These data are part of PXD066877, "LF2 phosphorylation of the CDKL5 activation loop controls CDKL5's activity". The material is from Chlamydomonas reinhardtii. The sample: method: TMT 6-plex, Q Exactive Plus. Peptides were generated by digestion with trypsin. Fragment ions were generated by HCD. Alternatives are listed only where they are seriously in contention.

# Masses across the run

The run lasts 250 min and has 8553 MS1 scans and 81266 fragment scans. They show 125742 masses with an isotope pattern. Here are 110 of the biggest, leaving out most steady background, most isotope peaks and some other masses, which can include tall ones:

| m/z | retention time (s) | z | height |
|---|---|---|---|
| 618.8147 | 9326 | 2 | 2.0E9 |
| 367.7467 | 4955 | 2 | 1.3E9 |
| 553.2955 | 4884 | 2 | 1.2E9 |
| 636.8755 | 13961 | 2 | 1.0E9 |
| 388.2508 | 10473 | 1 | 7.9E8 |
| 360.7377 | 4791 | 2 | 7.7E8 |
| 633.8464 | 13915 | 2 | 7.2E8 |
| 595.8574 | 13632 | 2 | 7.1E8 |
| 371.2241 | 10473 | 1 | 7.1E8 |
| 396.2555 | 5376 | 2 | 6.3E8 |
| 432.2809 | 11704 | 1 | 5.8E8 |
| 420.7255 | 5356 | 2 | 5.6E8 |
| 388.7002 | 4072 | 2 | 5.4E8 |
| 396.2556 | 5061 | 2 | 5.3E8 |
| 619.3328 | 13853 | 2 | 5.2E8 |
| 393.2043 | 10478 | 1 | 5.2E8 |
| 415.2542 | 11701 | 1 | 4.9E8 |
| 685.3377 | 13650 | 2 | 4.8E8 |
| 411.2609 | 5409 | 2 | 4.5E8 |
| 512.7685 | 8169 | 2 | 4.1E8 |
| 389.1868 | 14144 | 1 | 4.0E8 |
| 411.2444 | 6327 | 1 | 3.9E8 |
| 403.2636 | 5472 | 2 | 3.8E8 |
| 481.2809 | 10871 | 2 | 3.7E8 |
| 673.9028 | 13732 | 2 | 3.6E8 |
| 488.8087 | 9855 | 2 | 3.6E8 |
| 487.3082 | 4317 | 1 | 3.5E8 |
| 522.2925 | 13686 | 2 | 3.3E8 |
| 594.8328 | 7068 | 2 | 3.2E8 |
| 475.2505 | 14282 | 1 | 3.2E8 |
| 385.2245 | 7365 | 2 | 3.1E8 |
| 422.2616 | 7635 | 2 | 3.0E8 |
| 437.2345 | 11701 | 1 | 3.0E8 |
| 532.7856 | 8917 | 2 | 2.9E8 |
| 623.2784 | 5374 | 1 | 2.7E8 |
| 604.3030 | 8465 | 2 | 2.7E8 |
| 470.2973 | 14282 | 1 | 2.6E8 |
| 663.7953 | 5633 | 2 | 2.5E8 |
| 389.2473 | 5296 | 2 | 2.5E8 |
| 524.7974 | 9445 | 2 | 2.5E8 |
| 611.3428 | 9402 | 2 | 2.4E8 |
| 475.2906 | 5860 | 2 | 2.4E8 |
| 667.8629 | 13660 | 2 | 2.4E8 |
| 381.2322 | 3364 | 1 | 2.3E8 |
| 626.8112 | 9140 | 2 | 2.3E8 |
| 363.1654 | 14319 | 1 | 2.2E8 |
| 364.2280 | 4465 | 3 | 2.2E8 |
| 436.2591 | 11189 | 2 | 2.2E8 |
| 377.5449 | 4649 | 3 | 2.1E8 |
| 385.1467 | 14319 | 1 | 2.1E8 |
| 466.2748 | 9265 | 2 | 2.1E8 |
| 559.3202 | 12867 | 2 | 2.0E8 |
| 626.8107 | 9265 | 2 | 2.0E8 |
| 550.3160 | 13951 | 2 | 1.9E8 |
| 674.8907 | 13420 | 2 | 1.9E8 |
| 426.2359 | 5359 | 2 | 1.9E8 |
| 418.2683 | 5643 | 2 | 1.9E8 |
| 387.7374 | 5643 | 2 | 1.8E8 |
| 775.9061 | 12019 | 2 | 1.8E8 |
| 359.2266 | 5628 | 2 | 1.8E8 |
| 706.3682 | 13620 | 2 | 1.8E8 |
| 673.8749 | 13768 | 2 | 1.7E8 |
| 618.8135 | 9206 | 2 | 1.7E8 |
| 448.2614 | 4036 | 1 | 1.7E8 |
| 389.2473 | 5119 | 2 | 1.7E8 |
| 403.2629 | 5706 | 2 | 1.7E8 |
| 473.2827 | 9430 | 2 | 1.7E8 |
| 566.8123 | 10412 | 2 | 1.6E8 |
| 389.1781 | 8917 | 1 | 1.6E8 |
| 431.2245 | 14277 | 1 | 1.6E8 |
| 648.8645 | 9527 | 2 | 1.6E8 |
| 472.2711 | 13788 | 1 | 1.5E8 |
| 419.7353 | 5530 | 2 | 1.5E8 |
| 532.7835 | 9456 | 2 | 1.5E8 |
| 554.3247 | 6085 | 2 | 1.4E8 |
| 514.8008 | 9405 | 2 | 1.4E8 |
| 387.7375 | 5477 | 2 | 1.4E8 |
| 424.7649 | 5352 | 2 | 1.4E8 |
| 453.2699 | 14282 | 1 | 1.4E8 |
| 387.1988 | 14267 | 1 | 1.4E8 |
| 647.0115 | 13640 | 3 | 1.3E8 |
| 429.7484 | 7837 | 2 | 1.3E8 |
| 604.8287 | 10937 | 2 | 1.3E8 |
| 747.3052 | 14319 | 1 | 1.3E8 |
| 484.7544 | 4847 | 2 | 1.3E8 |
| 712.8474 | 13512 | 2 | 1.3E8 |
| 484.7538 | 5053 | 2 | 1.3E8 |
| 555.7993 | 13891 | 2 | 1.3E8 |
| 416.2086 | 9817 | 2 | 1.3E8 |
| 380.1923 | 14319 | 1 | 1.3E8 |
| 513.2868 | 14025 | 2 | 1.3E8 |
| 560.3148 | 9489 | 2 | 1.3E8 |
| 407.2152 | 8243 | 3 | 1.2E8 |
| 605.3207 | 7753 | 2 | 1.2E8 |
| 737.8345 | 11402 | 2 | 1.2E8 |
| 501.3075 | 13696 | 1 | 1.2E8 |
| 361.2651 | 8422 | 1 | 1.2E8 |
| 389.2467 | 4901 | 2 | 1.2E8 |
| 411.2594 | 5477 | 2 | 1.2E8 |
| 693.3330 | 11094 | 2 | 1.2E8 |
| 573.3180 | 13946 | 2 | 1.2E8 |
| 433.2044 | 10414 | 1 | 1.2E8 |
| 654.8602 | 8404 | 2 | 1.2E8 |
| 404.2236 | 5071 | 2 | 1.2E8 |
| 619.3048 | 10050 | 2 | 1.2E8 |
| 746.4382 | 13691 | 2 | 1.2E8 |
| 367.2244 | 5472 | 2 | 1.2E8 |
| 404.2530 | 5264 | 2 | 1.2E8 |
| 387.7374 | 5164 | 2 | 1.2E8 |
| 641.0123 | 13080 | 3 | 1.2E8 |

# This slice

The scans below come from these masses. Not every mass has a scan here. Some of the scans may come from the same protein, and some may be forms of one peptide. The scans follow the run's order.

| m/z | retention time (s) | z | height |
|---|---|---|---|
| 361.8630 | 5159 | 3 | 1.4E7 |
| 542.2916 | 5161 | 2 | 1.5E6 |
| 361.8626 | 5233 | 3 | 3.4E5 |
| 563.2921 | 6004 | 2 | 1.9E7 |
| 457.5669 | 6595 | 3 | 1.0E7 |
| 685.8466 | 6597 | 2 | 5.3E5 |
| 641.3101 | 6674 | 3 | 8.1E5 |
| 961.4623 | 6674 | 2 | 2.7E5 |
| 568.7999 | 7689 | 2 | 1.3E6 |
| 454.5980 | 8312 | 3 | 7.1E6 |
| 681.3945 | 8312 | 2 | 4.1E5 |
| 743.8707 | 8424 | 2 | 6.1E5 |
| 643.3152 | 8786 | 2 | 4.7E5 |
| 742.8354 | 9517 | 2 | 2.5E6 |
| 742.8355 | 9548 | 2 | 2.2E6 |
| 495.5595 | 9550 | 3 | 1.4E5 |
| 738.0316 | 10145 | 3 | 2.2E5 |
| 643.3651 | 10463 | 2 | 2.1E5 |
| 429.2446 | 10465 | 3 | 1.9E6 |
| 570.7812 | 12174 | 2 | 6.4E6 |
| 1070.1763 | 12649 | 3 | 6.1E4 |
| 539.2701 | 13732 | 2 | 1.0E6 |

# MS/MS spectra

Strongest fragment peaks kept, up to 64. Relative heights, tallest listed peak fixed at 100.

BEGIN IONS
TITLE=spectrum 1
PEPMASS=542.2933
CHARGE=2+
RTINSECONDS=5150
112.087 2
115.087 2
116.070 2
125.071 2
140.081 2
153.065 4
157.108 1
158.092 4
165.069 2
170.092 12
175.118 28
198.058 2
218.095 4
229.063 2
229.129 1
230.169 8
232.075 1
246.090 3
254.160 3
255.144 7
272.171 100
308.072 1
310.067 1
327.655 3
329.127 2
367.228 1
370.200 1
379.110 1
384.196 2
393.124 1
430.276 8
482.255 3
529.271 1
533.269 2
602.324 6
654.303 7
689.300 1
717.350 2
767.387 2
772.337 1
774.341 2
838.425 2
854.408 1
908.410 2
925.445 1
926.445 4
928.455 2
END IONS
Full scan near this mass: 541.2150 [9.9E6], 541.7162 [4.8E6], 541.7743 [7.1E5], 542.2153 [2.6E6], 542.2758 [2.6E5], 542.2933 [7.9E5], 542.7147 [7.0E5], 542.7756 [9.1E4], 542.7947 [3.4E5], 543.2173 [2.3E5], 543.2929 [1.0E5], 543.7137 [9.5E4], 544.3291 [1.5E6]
Ranked matches:
1. [+229.1629]-HDGDLAAR, 99%
Matched peaks:
y1+ 175.118
y4+ 430.276
y6+ 602.324
y7+ 717.350
b1+ 367.228
b2+ 482.255
b4+ 654.303
b4++ 327.655
b5+ 767.387
b5++ 384.196
b6+ 838.425
y1-H2O+ 157.108
y1-NH3+ 158.092
y2-NH3+ 229.129
imm R-NH3 112.087
tag ion 230.169

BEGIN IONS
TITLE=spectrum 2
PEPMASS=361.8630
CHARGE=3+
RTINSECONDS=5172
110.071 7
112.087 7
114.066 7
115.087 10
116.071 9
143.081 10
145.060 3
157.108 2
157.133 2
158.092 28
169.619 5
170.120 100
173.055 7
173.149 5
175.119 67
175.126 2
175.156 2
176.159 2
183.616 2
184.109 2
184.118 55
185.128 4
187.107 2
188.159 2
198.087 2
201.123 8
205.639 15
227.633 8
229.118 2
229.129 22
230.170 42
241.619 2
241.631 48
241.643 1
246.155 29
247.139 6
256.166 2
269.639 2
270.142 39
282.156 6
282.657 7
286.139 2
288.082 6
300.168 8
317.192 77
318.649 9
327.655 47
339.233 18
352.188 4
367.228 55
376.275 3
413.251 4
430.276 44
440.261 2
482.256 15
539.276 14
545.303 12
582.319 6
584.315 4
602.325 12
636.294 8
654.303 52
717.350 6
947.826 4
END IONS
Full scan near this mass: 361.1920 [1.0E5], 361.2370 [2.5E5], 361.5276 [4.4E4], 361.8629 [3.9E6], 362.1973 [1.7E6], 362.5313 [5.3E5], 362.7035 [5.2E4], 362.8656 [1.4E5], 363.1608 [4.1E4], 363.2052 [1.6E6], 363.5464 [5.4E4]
Same neutral mass as scan 1, in a different charge state and at about the same time. The peaks in common include scan 1's b1+, b2+, b4+, b4++, y1+, y4+, y6+ and y7+.
Ranked matches:
1. [+229.1629]-HDGDLAAR, 99%
Matched peaks:
y1+ 175.119
y2+ 246.155
y3+ 317.192
y4+ 430.276
y5+ 545.303
y6+ 602.325
y7+ 717.350
b1+ 367.228
b1++ 184.118
b2+ 482.256
b2++ 241.631
b3+ 539.276
b3++ 270.142
b4+ 654.303
b4++ 327.655
y1-H2O+ 157.108
y1-NH3+ 158.092
y2-NH3+ 229.129
y3-NH3+ 300.168
y4-NH3+ 413.251
y6-H2O+ 584.315
b4-H2O+ 636.294
b4-H2O++ 318.649
a1+ 339.233
AA-CO internal 115.087
AA internal 143.081
DG-CO internal 145.060
LA-CO internal 157.133
DG internal 173.055
LA internal 185.128
DL-CO internal 201.123
DL internal 229.118
LAA internal 256.166
GDL internal 286.139
DGD internal 288.082
imm H 110.071
imm R-NH3 112.087
tag ion 230.170

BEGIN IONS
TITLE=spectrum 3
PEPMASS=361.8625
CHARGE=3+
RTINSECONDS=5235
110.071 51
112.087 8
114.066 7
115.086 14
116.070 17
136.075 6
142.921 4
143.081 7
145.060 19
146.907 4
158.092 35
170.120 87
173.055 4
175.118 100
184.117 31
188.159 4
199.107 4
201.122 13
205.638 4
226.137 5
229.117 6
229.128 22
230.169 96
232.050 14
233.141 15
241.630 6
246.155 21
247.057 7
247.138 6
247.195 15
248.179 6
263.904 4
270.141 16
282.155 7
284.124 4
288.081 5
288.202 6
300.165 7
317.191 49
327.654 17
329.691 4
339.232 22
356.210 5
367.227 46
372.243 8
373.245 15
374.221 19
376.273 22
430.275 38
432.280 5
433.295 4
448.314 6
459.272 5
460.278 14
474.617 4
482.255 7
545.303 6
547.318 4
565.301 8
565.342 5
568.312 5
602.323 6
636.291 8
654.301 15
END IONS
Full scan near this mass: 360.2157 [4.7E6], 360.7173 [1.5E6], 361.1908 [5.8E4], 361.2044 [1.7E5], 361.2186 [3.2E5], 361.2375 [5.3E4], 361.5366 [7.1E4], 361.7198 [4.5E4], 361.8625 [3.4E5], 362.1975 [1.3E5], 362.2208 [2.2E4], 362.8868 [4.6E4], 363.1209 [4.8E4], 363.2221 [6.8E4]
Same precursor as scan 2. Recurring here: that scan's b4+, b4++, y1+, y2+, y3+, y4+, y5+ and y6+.
Ranked matches:
1. [+229.1629]-HDGDLAAR, 99%
Matched peaks:
y1+ 175.118
y2+ 246.155
y3+ 317.191
y4+ 430.275
y5+ 545.303
y6+ 602.323
b1+ 367.227
b1++ 184.117
b2+ 482.255
b2++ 241.630
b3++ 270.141
b4+ 654.301
b4++ 327.654
y1-NH3+ 158.092
y2-NH3+ 229.128
y3-NH3+ 300.165
b4-H2O+ 636.291
a1+ 339.232
AA-CO internal 115.086
AA internal 143.081
DG-CO internal 145.060
DG internal 173.055
DL-CO internal 201.122
DL internal 229.117
DGD internal 288.081
imm H 110.071
imm R-NH3 112.087
tag ion 230.169

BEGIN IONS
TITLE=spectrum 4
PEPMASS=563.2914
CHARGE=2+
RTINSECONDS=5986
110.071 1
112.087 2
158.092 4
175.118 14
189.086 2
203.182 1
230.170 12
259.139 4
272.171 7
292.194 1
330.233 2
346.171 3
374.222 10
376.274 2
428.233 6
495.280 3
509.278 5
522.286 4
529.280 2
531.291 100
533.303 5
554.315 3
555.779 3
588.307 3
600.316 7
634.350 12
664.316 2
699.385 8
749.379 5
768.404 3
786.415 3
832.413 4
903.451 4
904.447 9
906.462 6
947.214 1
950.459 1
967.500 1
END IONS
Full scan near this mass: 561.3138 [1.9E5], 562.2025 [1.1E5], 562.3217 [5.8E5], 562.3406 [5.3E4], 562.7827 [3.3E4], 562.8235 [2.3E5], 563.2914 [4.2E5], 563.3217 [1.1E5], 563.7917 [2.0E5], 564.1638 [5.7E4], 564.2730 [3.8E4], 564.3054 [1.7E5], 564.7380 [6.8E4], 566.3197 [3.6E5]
Ranked matches:
1. [+229.1629]-M[+15.9949]DTAVSTR, 99%
Matched peaks:
y1+ 175.118
y5+ 533.303
y6+ 634.350
y7+ 749.379
b4+ 664.316
y1-NH3+ 158.092
y2-NH3+ 259.139
y3-NH3+ 346.171
b2-CH4SO+ 428.233
b3-CH4SO+ 529.280
b4-CH4SO+ 600.316
b5-CH4SO+ 699.385
b6-CH4SO+ 786.415
b6-H2O+ 832.413
prec-CH4SO++ 531.291
imm R-NH3 112.087
tag ion 230.170

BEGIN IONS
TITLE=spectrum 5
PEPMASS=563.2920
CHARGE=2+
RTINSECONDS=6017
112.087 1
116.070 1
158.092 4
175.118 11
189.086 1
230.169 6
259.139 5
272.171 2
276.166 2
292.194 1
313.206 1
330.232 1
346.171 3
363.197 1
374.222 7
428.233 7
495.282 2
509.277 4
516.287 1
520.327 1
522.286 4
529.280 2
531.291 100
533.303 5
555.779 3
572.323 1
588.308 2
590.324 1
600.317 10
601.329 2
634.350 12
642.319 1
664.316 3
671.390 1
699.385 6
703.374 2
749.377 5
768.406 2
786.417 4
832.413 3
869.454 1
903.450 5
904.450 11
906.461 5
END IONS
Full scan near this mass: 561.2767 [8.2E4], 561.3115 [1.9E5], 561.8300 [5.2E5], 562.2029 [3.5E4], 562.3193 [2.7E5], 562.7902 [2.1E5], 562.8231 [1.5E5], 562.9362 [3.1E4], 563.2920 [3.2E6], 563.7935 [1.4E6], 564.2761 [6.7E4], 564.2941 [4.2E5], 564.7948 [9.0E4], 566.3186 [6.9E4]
The same precursor as scan 4. The peaks in common include scan 4's b4+, y1+, y5+, y6+ and y7+.
Ranked matches:
1. [+229.1629]-M[+15.9949]DTAVSTR, 99%
Matched peaks:
y1+ 175.118
y2+ 276.166
y3+ 363.197
y5+ 533.303
y6+ 634.350
y7+ 749.377
b4+ 664.316
y1-NH3+ 158.092
y2-NH3+ 259.139
y3-NH3+ 346.171
b2-CH4SO+ 428.233
b3-CH4SO+ 529.280
b4-CH4SO+ 600.317
b5-CH4SO+ 699.385
b6-CH4SO+ 786.417
prec-CH4SO++ 531.291
imm R-NH3 112.087
tag ion 230.169

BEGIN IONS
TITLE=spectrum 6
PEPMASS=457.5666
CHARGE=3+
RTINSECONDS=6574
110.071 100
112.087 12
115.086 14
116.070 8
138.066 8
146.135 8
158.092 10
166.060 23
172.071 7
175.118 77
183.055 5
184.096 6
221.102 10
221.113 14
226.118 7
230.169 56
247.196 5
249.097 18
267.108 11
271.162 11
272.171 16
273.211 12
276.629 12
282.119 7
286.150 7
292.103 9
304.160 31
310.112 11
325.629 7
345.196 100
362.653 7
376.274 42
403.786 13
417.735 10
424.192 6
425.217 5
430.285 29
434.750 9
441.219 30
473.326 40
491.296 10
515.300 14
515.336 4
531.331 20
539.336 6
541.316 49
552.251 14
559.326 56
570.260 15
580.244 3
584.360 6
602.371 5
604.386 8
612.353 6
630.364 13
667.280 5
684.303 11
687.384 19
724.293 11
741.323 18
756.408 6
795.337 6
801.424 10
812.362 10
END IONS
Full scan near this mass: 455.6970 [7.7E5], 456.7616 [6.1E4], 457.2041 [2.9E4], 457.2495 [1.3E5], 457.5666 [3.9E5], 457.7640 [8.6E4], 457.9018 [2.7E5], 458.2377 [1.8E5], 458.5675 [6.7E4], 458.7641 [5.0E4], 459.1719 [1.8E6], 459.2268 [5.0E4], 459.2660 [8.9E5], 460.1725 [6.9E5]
Ranked matches:
1. [+229.1629]-DLTAGNEHER, 99%
Matched peaks:
y1+ 175.118
y2+ 304.160
y3+ 441.219
y3++ 221.113
y4+ 570.260
y5+ 684.303
y6+ 741.323
y7+ 812.362
b1+ 345.196
b3+ 559.326
b4+ 630.364
b5+ 687.384
b6+ 801.424
y1-NH3+ 158.092
y2-H2O+ 286.150
y3-NH3+ 424.192
y4-H2O+ 552.251
y4-H2O++ 276.629
y5-NH3+ 667.280
y6-NH3+ 724.293
y6-NH3++ 362.653
y7-NH3+ 795.337
b3-H2O+ 541.316
b4-H2O+ 612.353
a2+ 430.285
a3+ 531.331
a4+ 602.371
GN internal 172.071
EH-H2O internal 249.097
EH internal 267.108
imm H 110.071
imm R-NH3 112.087
tag ion 230.169

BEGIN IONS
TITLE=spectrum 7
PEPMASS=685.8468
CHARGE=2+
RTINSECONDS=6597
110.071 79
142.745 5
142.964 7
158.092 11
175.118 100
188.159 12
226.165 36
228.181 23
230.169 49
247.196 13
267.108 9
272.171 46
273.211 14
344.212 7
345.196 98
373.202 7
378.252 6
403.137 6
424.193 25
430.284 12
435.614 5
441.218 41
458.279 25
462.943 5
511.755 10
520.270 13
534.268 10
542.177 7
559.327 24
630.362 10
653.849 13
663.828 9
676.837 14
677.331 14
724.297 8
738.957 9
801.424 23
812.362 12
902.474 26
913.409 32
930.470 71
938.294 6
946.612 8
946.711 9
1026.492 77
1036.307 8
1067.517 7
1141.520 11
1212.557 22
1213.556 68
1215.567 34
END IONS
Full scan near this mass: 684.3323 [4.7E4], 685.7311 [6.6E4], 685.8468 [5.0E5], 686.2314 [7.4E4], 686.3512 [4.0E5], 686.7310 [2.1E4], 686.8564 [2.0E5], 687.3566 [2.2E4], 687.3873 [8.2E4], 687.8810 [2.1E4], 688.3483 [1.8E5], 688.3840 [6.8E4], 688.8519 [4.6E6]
Same neutral mass as scan 6, in a different charge state and at about the same time. Recurring here: that scan's b1+, b3+, b4+, b6+, y1+, y3+ and y7+.
Ranked matches:
1. [+229.1629]-DLTAGNEHER, 99%
Matched peaks:
y1+ 175.118
y3+ 441.218
y7+ 812.362
y8+ 913.409
y9+ 1026.492
b1+ 345.196
b2+ 458.279
b3+ 559.327
b4+ 630.362
b6+ 801.424
b7+ 930.470
b8++ 534.268
y1-NH3+ 158.092
y3-NH3+ 424.193
y6-NH3+ 724.297
a2+ 430.284
a7+ 902.474
prec-H2O++ 676.837
prec-NH3++ 677.331
EH internal 267.108
imm H 110.071
tag ion 230.169

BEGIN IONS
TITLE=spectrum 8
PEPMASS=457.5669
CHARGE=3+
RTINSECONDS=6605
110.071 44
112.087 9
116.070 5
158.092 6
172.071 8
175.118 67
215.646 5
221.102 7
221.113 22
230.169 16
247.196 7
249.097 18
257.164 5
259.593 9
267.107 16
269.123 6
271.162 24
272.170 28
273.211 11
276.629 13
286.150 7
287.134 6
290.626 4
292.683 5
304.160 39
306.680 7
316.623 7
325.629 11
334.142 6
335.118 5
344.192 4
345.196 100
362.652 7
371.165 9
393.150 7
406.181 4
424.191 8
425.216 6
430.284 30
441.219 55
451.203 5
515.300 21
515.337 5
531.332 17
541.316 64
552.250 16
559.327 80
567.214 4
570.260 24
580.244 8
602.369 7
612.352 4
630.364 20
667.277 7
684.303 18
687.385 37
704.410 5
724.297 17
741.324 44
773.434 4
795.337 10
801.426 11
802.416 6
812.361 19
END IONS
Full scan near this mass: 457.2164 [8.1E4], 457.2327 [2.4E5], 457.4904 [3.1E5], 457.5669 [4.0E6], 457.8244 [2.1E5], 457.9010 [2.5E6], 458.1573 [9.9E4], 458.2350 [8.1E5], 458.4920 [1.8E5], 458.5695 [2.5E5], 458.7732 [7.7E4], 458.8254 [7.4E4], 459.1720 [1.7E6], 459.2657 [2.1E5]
Same neutral mass as scan 7, in a different charge state and at about the same time. Recurring here: that scan's b1+, b3+, b4+, b6+, y1+, y3+ and y7+.
Ranked matches:
1. [+229.1629]-DLTAGNEHER, 99%
Matched peaks:
y1+ 175.118
y2+ 304.160
y3+ 441.219
y3++ 221.113
y4+ 570.260
y5+ 684.303
y6+ 741.324
y6++ 371.165
y7+ 812.361
b1+ 345.196
b3+ 559.327
b4+ 630.364
b5+ 687.385
b6+ 801.426
y1-NH3+ 158.092
y2-H2O+ 286.150
y2-NH3+ 287.134
y3-NH3+ 424.191
y4-H2O+ 552.250
y4-H2O++ 276.629
y5-NH3+ 667.277
y5-NH3++ 334.142
y6-NH3+ 724.297
y6-NH3++ 362.652
y7-NH3+ 795.337
b3-H2O+ 541.316
b4-H2O+ 612.352
a2+ 430.284
a3+ 531.332
a4+ 602.369
a6+ 773.434
GN internal 172.071
EH-H2O internal 249.097
EH internal 267.107
imm H 110.071
imm R-NH3 112.087
tag ion 230.169

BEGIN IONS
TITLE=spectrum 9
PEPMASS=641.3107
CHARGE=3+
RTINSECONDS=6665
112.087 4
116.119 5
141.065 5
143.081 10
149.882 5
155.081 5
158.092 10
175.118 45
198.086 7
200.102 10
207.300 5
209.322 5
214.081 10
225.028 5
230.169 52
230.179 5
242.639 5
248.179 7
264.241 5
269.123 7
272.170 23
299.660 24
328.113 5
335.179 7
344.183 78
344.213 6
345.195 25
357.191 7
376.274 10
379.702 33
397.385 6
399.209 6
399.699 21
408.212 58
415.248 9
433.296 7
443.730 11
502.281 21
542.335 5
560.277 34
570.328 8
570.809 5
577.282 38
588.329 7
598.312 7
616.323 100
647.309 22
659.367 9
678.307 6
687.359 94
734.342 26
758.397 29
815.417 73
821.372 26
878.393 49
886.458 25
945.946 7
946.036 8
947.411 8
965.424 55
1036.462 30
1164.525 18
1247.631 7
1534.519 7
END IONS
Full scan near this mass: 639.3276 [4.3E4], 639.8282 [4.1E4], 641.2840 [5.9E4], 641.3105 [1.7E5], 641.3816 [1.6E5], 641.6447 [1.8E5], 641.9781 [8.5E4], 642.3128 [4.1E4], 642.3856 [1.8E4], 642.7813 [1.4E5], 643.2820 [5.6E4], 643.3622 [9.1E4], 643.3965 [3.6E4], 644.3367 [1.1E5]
Ranked matches:
1. [+229.1629]-NASNAAGAASGSSSGAQER, 99%
Matched peaks:
y1+ 175.118
y5+ 560.277
y6+ 647.309
y7+ 734.342
y8+ 821.372
y9+ 878.393
y10+ 965.424
y11+ 1036.462
y13+ 1164.525
b1+ 344.213
b2+ 415.248
b3+ 502.281
b4+ 616.323
b5+ 687.359
b6+ 758.397
b7+ 815.417
b8+ 886.458
y1-NH3+ 158.092
y10-H2O+ 947.411
b4-H2O+ 598.312
a4+ 588.329
a5+ 659.367
AA internal 143.081
AQ internal 200.102
imm R-NH3 112.087
tag ion 230.169

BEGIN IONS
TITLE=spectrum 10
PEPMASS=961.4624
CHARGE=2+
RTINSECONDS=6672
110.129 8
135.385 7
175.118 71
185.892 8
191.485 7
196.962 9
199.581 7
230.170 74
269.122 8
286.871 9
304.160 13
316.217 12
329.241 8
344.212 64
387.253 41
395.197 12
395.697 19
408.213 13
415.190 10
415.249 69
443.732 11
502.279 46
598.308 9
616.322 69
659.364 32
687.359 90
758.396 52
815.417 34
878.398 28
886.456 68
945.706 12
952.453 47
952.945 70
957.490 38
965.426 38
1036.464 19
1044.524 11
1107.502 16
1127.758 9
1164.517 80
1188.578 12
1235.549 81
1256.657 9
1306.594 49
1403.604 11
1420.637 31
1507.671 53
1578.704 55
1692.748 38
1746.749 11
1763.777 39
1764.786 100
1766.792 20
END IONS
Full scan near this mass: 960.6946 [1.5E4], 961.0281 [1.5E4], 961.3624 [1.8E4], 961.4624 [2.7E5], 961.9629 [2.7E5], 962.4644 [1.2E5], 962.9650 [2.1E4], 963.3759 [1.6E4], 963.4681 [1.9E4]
The same neutral mass as scan 9, at another charge and at about the same time. Recurring here: that scan's b6+, b7+, b8+, y1+, y9+, y10+, y11+ and y13+.
Ranked matches:
1. [+229.1629]-NASNAAGAASGSSSGAQER, 99%
Matched peaks:
y1+ 175.118
y2+ 304.160
y9+ 878.398
y10+ 965.426
y11+ 1036.464
y12+ 1107.502
y13+ 1164.517
y14+ 1235.549
y15+ 1306.594
y16+ 1420.637
y17+ 1507.671
y18+ 1578.704
b1+ 344.212
b2+ 415.249
b3+ 502.279
b4+ 616.322
b5+ 687.359
b6+ 758.396
b7+ 815.417
b8+ 886.456
b9+ 957.490
b10+ 1044.524
b12+ 1188.578
y3-NH3+ 415.190
y16-NH3+ 1403.604
b4-H2O+ 598.308
a1+ 316.217
a2+ 387.253
a5+ 659.364
prec-H2O++ 952.453
prec-NH3++ 952.945
tag ion 230.170

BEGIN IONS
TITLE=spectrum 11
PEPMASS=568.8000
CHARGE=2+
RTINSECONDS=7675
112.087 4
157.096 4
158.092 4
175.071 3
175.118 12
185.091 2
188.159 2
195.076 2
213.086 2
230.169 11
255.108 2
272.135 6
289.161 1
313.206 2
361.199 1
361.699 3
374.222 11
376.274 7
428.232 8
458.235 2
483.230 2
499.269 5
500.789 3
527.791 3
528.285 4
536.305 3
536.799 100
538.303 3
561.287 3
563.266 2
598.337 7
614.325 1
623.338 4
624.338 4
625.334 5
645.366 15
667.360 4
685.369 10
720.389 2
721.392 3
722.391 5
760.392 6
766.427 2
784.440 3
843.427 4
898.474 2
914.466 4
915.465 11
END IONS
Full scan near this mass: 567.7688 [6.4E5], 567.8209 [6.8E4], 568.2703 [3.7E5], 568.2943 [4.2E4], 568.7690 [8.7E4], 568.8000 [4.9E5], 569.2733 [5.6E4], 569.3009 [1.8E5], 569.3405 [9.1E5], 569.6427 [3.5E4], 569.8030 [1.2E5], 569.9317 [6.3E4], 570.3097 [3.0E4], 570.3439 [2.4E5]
Ranked matches:
1. [+229.1629]-M[+15.9949]DAVSVNR, 99%
Matched peaks:
y1+ 175.118
y2+ 289.161
y6+ 645.366
y7+ 760.392
b3+ 563.266
y1-NH3+ 158.092
y2-NH3+ 272.135
y4-NH3+ 458.235
b2-CH4SO+ 428.232
b3-CH4SO+ 499.269
b4-CH4SO+ 598.337
b5-CH4SO+ 685.369
b6-CH4SO+ 784.440
b7-CH4SO+ 898.474
prec-CH4SO++ 536.799
imm R-NH3 112.087
tag ion 230.169

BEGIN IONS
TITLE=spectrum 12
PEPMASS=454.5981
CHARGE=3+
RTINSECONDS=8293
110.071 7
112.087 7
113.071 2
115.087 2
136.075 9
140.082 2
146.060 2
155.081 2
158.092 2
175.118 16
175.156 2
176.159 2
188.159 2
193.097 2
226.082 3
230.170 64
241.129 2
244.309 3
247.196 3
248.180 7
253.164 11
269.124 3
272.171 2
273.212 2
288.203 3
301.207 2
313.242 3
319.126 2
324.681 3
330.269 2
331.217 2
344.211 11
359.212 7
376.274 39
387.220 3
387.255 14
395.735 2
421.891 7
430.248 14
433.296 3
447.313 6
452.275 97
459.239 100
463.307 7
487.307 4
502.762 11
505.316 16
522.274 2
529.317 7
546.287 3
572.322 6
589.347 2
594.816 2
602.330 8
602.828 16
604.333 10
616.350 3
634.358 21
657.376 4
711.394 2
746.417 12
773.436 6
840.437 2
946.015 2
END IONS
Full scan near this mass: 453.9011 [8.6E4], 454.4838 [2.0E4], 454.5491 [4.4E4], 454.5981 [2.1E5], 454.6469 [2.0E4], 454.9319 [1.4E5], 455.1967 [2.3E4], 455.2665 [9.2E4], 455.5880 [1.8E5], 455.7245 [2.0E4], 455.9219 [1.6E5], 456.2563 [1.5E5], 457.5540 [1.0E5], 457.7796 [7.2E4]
Ranked matches:
1. [+229.1629]-NDLREEK[+229.1629], 99%
Matched peaks:
y1+ 376.274
y2+ 505.316
y2++ 253.164
y3+ 634.358
y4++ 395.735
y5++ 452.275
b1+ 344.211
b2+ 459.239
b3+ 572.322
y2-H2O+ 487.307
y3-H2O+ 616.350
y4-NH3+ 773.436
y4-NH3++ 387.220
b4-NH3+ 711.394
b5-NH3+ 840.437
imm R-NH3 112.087
tag ion 230.170

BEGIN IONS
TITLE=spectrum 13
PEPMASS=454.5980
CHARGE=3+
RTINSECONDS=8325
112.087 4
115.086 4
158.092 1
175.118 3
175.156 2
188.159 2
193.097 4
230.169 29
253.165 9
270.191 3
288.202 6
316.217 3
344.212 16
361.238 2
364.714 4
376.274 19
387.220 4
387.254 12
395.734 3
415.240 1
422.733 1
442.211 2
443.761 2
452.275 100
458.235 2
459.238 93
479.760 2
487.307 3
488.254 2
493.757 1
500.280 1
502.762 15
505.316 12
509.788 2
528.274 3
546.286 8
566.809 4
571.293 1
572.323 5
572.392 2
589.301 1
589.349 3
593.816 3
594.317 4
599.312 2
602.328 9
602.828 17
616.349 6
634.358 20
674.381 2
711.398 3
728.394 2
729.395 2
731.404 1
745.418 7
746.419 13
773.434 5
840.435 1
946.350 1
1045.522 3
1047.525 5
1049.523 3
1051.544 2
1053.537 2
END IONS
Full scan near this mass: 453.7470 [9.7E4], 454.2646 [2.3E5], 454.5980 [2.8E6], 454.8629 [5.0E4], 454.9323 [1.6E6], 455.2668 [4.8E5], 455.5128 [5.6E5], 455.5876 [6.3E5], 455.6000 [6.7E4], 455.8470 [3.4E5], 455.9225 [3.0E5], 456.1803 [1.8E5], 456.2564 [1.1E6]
Same precursor as scan 12. Recurring here: scan 12's b2+, b3+, y1+, y2+, y2++, y3+, y4++ and y5++.
Ranked matches:
1. [+229.1629]-NDLREEK[+229.1629], 99%
Matched peaks:
y1+ 376.274
y2+ 505.316
y2++ 253.165
y3+ 634.358
y4++ 395.734
y5++ 452.275
y6++ 509.788
b1+ 344.212
b2+ 459.238
b3+ 572.323
b4++ 364.714
b6++ 493.757
y2-H2O+ 487.307
y3-H2O+ 616.349
y4-NH3+ 773.434
y4-NH3++ 387.220
y5-NH3++ 443.761
b2-NH3+ 442.211
b4-NH3+ 711.398
b5-NH3+ 840.435
a1+ 316.217
LR internal 270.191
LREE internal 528.274
imm R-NH3 112.087
tag ion 230.169

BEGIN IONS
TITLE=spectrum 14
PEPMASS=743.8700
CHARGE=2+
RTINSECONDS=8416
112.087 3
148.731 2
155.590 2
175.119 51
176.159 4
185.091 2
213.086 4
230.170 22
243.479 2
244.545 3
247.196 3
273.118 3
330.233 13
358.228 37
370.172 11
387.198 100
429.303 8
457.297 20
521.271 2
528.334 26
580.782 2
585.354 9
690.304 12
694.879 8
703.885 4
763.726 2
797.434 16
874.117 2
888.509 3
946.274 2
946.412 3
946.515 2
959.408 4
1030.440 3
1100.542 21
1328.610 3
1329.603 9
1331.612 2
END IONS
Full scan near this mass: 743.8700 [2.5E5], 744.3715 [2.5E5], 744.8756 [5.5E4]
Ranked matches:
1. [+229.1629]-QVAGPDTSDPDR, 99%
Matched peaks:
y1+ 175.119
y3+ 387.198
y6+ 690.304
y9+ 959.408
y10+ 1030.440
b1+ 358.228
b2+ 457.297
b3+ 528.334
b4+ 585.354
b6+ 797.434
b9+ 1100.542
y2-NH3+ 273.118
y3-NH3+ 370.172
a1+ 330.233
a2+ 429.303
PD-CO internal 185.091
PD internal 213.086
imm R-NH3 112.087
tag ion 230.170

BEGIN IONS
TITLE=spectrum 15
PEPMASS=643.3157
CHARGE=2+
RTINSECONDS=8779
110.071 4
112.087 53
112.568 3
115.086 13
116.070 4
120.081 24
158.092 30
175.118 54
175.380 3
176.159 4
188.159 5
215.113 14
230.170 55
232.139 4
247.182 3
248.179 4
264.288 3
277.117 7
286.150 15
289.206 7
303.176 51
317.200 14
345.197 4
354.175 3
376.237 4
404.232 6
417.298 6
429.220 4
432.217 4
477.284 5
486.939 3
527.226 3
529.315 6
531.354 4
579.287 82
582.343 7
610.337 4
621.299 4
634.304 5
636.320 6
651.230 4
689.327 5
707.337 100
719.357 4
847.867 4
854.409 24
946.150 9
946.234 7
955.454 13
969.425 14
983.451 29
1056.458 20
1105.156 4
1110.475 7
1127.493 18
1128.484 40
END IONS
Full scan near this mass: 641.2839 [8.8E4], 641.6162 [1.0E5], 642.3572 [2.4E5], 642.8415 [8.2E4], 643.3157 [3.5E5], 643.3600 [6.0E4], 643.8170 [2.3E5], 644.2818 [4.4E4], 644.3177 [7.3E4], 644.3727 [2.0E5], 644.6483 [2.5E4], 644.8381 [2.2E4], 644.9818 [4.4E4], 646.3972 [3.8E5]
Ranked matches:
1. [+229.1629]-SSTSDFEAGR, 99%
Matched peaks:
y1+ 175.118
y2+ 232.139
y3+ 303.176
y4+ 432.217
y5+ 579.287
y9+ 969.425
b1+ 317.200
b2+ 404.232
b5+ 707.337
b6+ 854.409
b7+ 983.451
y1-NH3+ 158.092
y2-NH3+ 215.113
y3-NH3+ 286.150
b5-H2O+ 689.327
a1+ 289.206
a2+ 376.237
a3+ 477.284
a7+ 955.454
prec-H2O++ 634.304
FE internal 277.117
imm R-NH3 112.087
imm F 120.081
tag ion 230.170

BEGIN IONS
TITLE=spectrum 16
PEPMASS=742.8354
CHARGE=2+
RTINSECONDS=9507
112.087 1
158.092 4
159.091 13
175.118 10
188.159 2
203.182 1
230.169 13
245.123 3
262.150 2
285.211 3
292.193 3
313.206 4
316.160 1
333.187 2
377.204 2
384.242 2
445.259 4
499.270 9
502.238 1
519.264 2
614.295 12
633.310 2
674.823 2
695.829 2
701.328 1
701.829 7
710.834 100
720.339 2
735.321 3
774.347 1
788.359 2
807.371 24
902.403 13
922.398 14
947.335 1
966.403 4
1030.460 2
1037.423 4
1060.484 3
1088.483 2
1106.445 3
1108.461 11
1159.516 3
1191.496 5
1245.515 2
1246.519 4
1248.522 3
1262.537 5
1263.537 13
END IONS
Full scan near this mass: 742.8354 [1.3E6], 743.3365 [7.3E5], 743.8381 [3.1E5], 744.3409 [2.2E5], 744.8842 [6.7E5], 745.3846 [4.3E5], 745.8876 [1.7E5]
Ranked matches:
1. [+229.1629]-M[+15.9949]ADDSSNWASR, 99%
Matched peaks:
y1+ 175.118
y2+ 262.150
y3+ 333.187
y4+ 519.264
y5+ 633.310
y6+ 720.339
y7+ 807.371
y8+ 922.398
y9+ 1037.423
y10+ 1108.461
b1+ 377.204
b7+ 966.403
y1-NH3+ 158.092
y2-NH3+ 245.123
y3-NH3+ 316.160
y4-NH3+ 502.238
b2-CH4SO+ 384.242
b3-CH4SO+ 499.270
b4-CH4SO+ 614.295
b5-CH4SO+ 701.328
b6-CH4SO+ 788.359
b7-CH4SO+ 902.403
b8-CH4SO+ 1088.483
b9-CH4SO+ 1159.516
prec-CH4SO++ 710.834
imm R-NH3 112.087
imm W 159.091
tag ion 230.169

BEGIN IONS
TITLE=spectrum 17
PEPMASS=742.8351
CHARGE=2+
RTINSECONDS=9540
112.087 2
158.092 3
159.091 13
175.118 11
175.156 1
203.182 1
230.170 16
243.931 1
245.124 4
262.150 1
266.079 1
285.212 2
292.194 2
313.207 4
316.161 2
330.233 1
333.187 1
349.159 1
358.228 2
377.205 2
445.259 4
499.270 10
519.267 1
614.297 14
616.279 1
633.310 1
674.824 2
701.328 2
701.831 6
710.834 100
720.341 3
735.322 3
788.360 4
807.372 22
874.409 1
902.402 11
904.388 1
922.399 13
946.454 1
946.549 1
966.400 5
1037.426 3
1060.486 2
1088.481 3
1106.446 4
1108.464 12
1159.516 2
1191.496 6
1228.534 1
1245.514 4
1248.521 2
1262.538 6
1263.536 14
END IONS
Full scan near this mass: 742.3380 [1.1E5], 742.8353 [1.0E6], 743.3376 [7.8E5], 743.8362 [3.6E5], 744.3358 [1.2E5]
The same precursor as scan 16. Recurring here: that scan's y3+, y4+, y5+, y6+, y7+, y8+, y9+ and y10+.
Ranked matches:
1. [+229.1629]-M[+15.9949]ADDSSNWASR, 99%
Matched peaks:
y1+ 175.118
y2+ 262.150
y3+ 333.187
y4+ 519.267
y5+ 633.310
y6+ 720.341
y7+ 807.372
y8+ 922.399
y9+ 1037.426
y10+ 1108.464
b1+ 377.205
b7+ 966.400
y1-NH3+ 158.092
y2-NH3+ 245.124
y3-NH3+ 316.161
y5-NH3+ 616.279
y8-H2O+ 904.388
b3-CH4SO+ 499.270
b4-CH4SO+ 614.297
b5-CH4SO+ 701.328
b6-CH4SO+ 788.360
b7-CH4SO+ 902.402
b8-CH4SO+ 1088.481
b9-CH4SO+ 1159.516
prec-CH4SO++ 710.834
imm R-NH3 112.087
imm W 159.091
tag ion 230.170

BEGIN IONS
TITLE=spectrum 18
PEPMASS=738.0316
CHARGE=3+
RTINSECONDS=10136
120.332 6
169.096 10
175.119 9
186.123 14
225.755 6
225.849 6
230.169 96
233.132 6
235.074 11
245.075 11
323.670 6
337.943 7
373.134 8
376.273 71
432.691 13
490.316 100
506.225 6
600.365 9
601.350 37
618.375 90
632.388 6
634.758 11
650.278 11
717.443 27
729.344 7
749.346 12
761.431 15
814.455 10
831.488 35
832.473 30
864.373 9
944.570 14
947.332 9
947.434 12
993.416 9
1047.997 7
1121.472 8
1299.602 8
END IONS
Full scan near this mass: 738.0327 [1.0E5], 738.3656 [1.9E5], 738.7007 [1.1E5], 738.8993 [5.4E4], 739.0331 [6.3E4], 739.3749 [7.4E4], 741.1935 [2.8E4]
Ranked matches: unidentified

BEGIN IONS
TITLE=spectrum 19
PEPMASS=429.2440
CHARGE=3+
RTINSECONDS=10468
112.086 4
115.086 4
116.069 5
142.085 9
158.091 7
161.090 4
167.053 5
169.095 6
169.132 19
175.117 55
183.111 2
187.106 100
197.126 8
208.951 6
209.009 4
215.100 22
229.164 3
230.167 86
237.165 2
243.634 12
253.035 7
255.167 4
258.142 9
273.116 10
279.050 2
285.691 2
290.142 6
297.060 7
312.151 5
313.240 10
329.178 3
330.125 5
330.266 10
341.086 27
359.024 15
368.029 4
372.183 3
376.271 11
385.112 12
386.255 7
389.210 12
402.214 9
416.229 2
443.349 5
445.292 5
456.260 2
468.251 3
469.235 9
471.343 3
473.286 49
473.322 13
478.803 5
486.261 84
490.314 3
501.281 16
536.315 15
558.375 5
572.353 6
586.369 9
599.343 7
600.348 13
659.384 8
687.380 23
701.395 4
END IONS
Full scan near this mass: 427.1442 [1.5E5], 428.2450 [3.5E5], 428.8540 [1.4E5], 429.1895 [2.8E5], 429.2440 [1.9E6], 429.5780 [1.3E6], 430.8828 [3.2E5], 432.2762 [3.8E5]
Ranked matches:
1. DVDK[+229.1629]LPVDR, 90%
Matched peaks:
y1+ 175.117
y2+ 290.142
y3+ 389.210
y4+ 486.261
y4++ 243.634
y5+ 599.343
y6++ 478.803
y7++ 536.315
b2+ 215.100
b3+ 330.125
b4+ 687.380
y1-NH3+ 158.091
y2-NH3+ 273.116
y3-NH3+ 372.183
y4-H2O+ 468.251
y4-NH3+ 469.235
a2+ 187.106
a4+ 659.384
PV-CO internal 169.132
PV internal 197.126
PVD internal 312.151
K[+229.1629]L-CO internal 443.349
DK[+229.1629]-CO internal 445.292
K[+229.1629]L internal 471.343
DK[+229.1629] internal 473.286
VDK[+229.1629] internal 572.353
DK[+229.1629]L internal 586.369
imm R-NH3 112.086
tag ion 230.167

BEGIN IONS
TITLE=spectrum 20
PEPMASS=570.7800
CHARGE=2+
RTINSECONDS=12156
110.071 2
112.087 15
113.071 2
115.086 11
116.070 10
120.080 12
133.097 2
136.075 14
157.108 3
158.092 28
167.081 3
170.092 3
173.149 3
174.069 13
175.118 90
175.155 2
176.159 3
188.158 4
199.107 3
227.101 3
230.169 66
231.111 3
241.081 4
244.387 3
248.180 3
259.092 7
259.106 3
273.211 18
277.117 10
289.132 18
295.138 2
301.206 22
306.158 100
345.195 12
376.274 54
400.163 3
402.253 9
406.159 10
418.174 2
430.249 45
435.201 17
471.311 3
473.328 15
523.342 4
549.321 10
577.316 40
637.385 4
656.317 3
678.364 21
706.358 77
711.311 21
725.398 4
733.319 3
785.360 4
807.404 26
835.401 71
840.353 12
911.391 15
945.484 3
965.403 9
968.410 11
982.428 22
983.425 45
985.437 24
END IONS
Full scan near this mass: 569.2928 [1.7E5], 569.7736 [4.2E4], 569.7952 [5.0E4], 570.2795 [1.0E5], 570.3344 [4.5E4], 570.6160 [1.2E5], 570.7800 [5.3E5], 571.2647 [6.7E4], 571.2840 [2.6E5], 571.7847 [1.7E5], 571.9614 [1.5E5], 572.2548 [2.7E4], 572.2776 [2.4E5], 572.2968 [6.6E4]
Ranked matches:
1. [+229.1629]-AEFEEMR, 99%
Matched peaks:
y1+ 175.118
y2+ 306.158
y3+ 435.201
y5+ 711.311
y6+ 840.353
b1+ 301.206
b2+ 430.249
b3+ 577.316
b4+ 706.358
b5+ 835.401
y1-H2O+ 157.108
y1-NH3+ 158.092
y2-NH3+ 289.132
y3-NH3+ 418.174
a1+ 273.211
a2+ 402.253
a3+ 549.321
a4+ 678.364
a5+ 807.404
EE-H2O internal 241.081
EE internal 259.092
EF-H2O internal 259.106
EF internal 277.117
EFE internal 406.159
imm R-NH3 112.087
imm F 120.080
tag ion 230.169

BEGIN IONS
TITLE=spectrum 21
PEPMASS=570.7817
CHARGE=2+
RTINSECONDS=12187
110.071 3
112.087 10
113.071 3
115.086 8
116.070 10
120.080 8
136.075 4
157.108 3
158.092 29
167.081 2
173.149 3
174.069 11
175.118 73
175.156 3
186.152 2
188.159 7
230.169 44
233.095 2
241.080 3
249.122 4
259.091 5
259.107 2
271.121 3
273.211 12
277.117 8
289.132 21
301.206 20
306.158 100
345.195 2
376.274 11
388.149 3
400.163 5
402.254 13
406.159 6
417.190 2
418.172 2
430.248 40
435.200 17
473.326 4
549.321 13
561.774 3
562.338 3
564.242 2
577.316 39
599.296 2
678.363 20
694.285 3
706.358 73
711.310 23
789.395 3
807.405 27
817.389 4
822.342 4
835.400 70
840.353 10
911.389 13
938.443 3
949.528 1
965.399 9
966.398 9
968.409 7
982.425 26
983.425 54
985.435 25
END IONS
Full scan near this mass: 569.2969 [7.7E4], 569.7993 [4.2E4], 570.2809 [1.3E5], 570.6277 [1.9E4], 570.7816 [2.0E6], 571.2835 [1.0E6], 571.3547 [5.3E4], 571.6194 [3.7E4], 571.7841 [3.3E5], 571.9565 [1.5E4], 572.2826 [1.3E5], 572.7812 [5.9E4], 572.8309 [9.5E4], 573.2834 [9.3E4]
Same precursor as scan 20. Shared peaks include that scan's b3+, b4+, b5+, y1+, y2+, y3+, y5+ and y6+.
Ranked matches:
1. [+229.1629]-AEFEEMR, 99%
Matched peaks:
y1+ 175.118
y2+ 306.158
y3+ 435.200
y4+ 564.242
y5+ 711.310
y6+ 840.353
b1+ 301.206
b2+ 430.248
b3+ 577.316
b4+ 706.358
b5+ 835.400
y1-H2O+ 157.108
y1-NH3+ 158.092
y2-NH3+ 289.132
y3-H2O+ 417.190
y3-NH3+ 418.172
y5-NH3+ 694.285
y6-H2O+ 822.342
b5-H2O+ 817.389
a1+ 273.211
a2+ 402.254
a3+ 549.321
a4+ 678.363
a5+ 807.405
prec-H2O++ 561.774
EE-H2O internal 241.080
EF-CO internal 249.122
EE internal 259.091
EF-H2O internal 259.107
EF internal 277.117
EFE-H2O internal 388.149
EFE internal 406.159
imm R-NH3 112.087
imm F 120.080
tag ion 230.169

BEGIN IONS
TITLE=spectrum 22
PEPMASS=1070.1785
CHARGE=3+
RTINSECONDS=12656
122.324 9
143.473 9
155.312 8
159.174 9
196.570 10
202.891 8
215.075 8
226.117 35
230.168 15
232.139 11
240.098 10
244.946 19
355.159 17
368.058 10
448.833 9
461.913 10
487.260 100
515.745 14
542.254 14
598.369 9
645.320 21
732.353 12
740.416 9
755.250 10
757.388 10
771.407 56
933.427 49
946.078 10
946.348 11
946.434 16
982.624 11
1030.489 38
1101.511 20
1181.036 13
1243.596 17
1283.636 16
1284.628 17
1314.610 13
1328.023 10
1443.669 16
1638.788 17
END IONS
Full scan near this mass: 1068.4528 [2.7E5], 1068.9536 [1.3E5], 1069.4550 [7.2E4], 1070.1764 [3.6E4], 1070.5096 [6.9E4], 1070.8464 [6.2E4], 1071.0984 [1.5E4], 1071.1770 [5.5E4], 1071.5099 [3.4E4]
Ranked matches:
1. [+229.1629]-SPC[+57.0215]ASSGGPAAAAEQPQEGPVGSDGVQPGTGR, 90%
Matched peaks:
y2+ 232.139
y5+ 487.260
y8+ 771.407
y11++ 515.745
y14+ 1283.636
b4+ 645.320
b5+ 732.353
b8+ 933.427
b9+ 1030.489
b10+ 1101.511
b12+ 1243.596
b13+ 1314.610
b14+ 1443.669
QP internal 226.117
EQP internal 355.159
tag ion 230.168
y14+ isotope 1284.628

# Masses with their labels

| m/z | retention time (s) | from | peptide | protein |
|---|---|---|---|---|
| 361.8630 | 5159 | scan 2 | [+229.1629]-HDGDLAAR | DRC9 |
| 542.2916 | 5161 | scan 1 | [+229.1629]-HDGDLAAR | DRC9 |
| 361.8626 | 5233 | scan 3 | [+229.1629]-HDGDLAAR | DRC9 |
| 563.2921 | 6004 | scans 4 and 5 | [+229.1629]-M[+15.9949]DTAVSTR | DRC9 |
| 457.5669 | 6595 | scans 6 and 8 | [+229.1629]-DLTAGNEHER | DRC9 |
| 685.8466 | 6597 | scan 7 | [+229.1629]-DLTAGNEHER | DRC9 |
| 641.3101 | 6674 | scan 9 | [+229.1629]-NASNAAGAASGSSSGAQER | JmjC domain-containing protein (A0A2K3DXE4) |
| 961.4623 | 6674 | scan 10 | [+229.1629]-NASNAAGAASGSSSGAQER | JmjC domain-containing protein (A0A2K3DXE4) |
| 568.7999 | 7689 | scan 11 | [+229.1629]-M[+15.9949]DAVSVNR | fap144 |
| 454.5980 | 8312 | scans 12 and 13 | [+229.1629]-NDLREEK[+229.1629] | DRC9 |
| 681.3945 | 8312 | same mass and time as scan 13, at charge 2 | [+229.1629]-NDLREEK[+229.1629] | DRC9 |
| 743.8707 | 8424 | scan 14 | [+229.1629]-QVAGPDTSDPDR | JmjC domain-containing protein (A0A2K3DXE4) |
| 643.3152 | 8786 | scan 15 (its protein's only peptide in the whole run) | [+229.1629]-SSTSDFEAGR | t-SNARE coiled-coil homology domain-containing protein (A0A2K3D037) (rests on one peptide) |
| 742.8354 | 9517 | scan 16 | [+229.1629]-M[+15.9949]ADDSSNWASR | DRC9 |
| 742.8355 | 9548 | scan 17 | [+229.1629]-M[+15.9949]ADDSSNWASR | DRC9 |
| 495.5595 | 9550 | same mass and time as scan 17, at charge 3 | [+229.1629]-M[+15.9949]ADDSSNWASR | DRC9 |
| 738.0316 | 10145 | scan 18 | unknown | - |
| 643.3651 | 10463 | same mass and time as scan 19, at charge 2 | DVDK[+229.1629]LPVDR | fap144 |
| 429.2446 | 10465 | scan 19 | DVDK[+229.1629]LPVDR | fap144 |
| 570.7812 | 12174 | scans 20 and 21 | [+229.1629]-AEFEEMR | DRC9 |
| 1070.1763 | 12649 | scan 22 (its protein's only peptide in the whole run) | [+229.1629]-SPC[+57.0215]ASSGGPAAAAEQPQEGPVGSDGVQPGTGR | Uncharacterized protein (A0A2K3D659) (rests on one peptide) |
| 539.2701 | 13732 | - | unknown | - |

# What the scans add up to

- Scans 1, 2, 3, 4, 5, 6, 7, 8, 12, 13, 16, 17, 20 and 21: 6 peptides of Dynein regulatory complex protein 9 (DRC9, A8HQ54). These scans cover residues 167-173, 199-206, 211-220, 262-280 and 326-332 of its 373 residues.
- Scans 9, 10 and 14: 2 peptides of JmjC domain-containing protein (CHLRE_03g175750v5, A0A2K3DXE4). These scans cover residues 82-100 and 290-301 of its 503 residues.
- Scans 11 and 19: 2 peptides of Flagellar associated protein (fap144, A8JG37). These scans cover residues 8-15 and 78-86 of its 144 residues.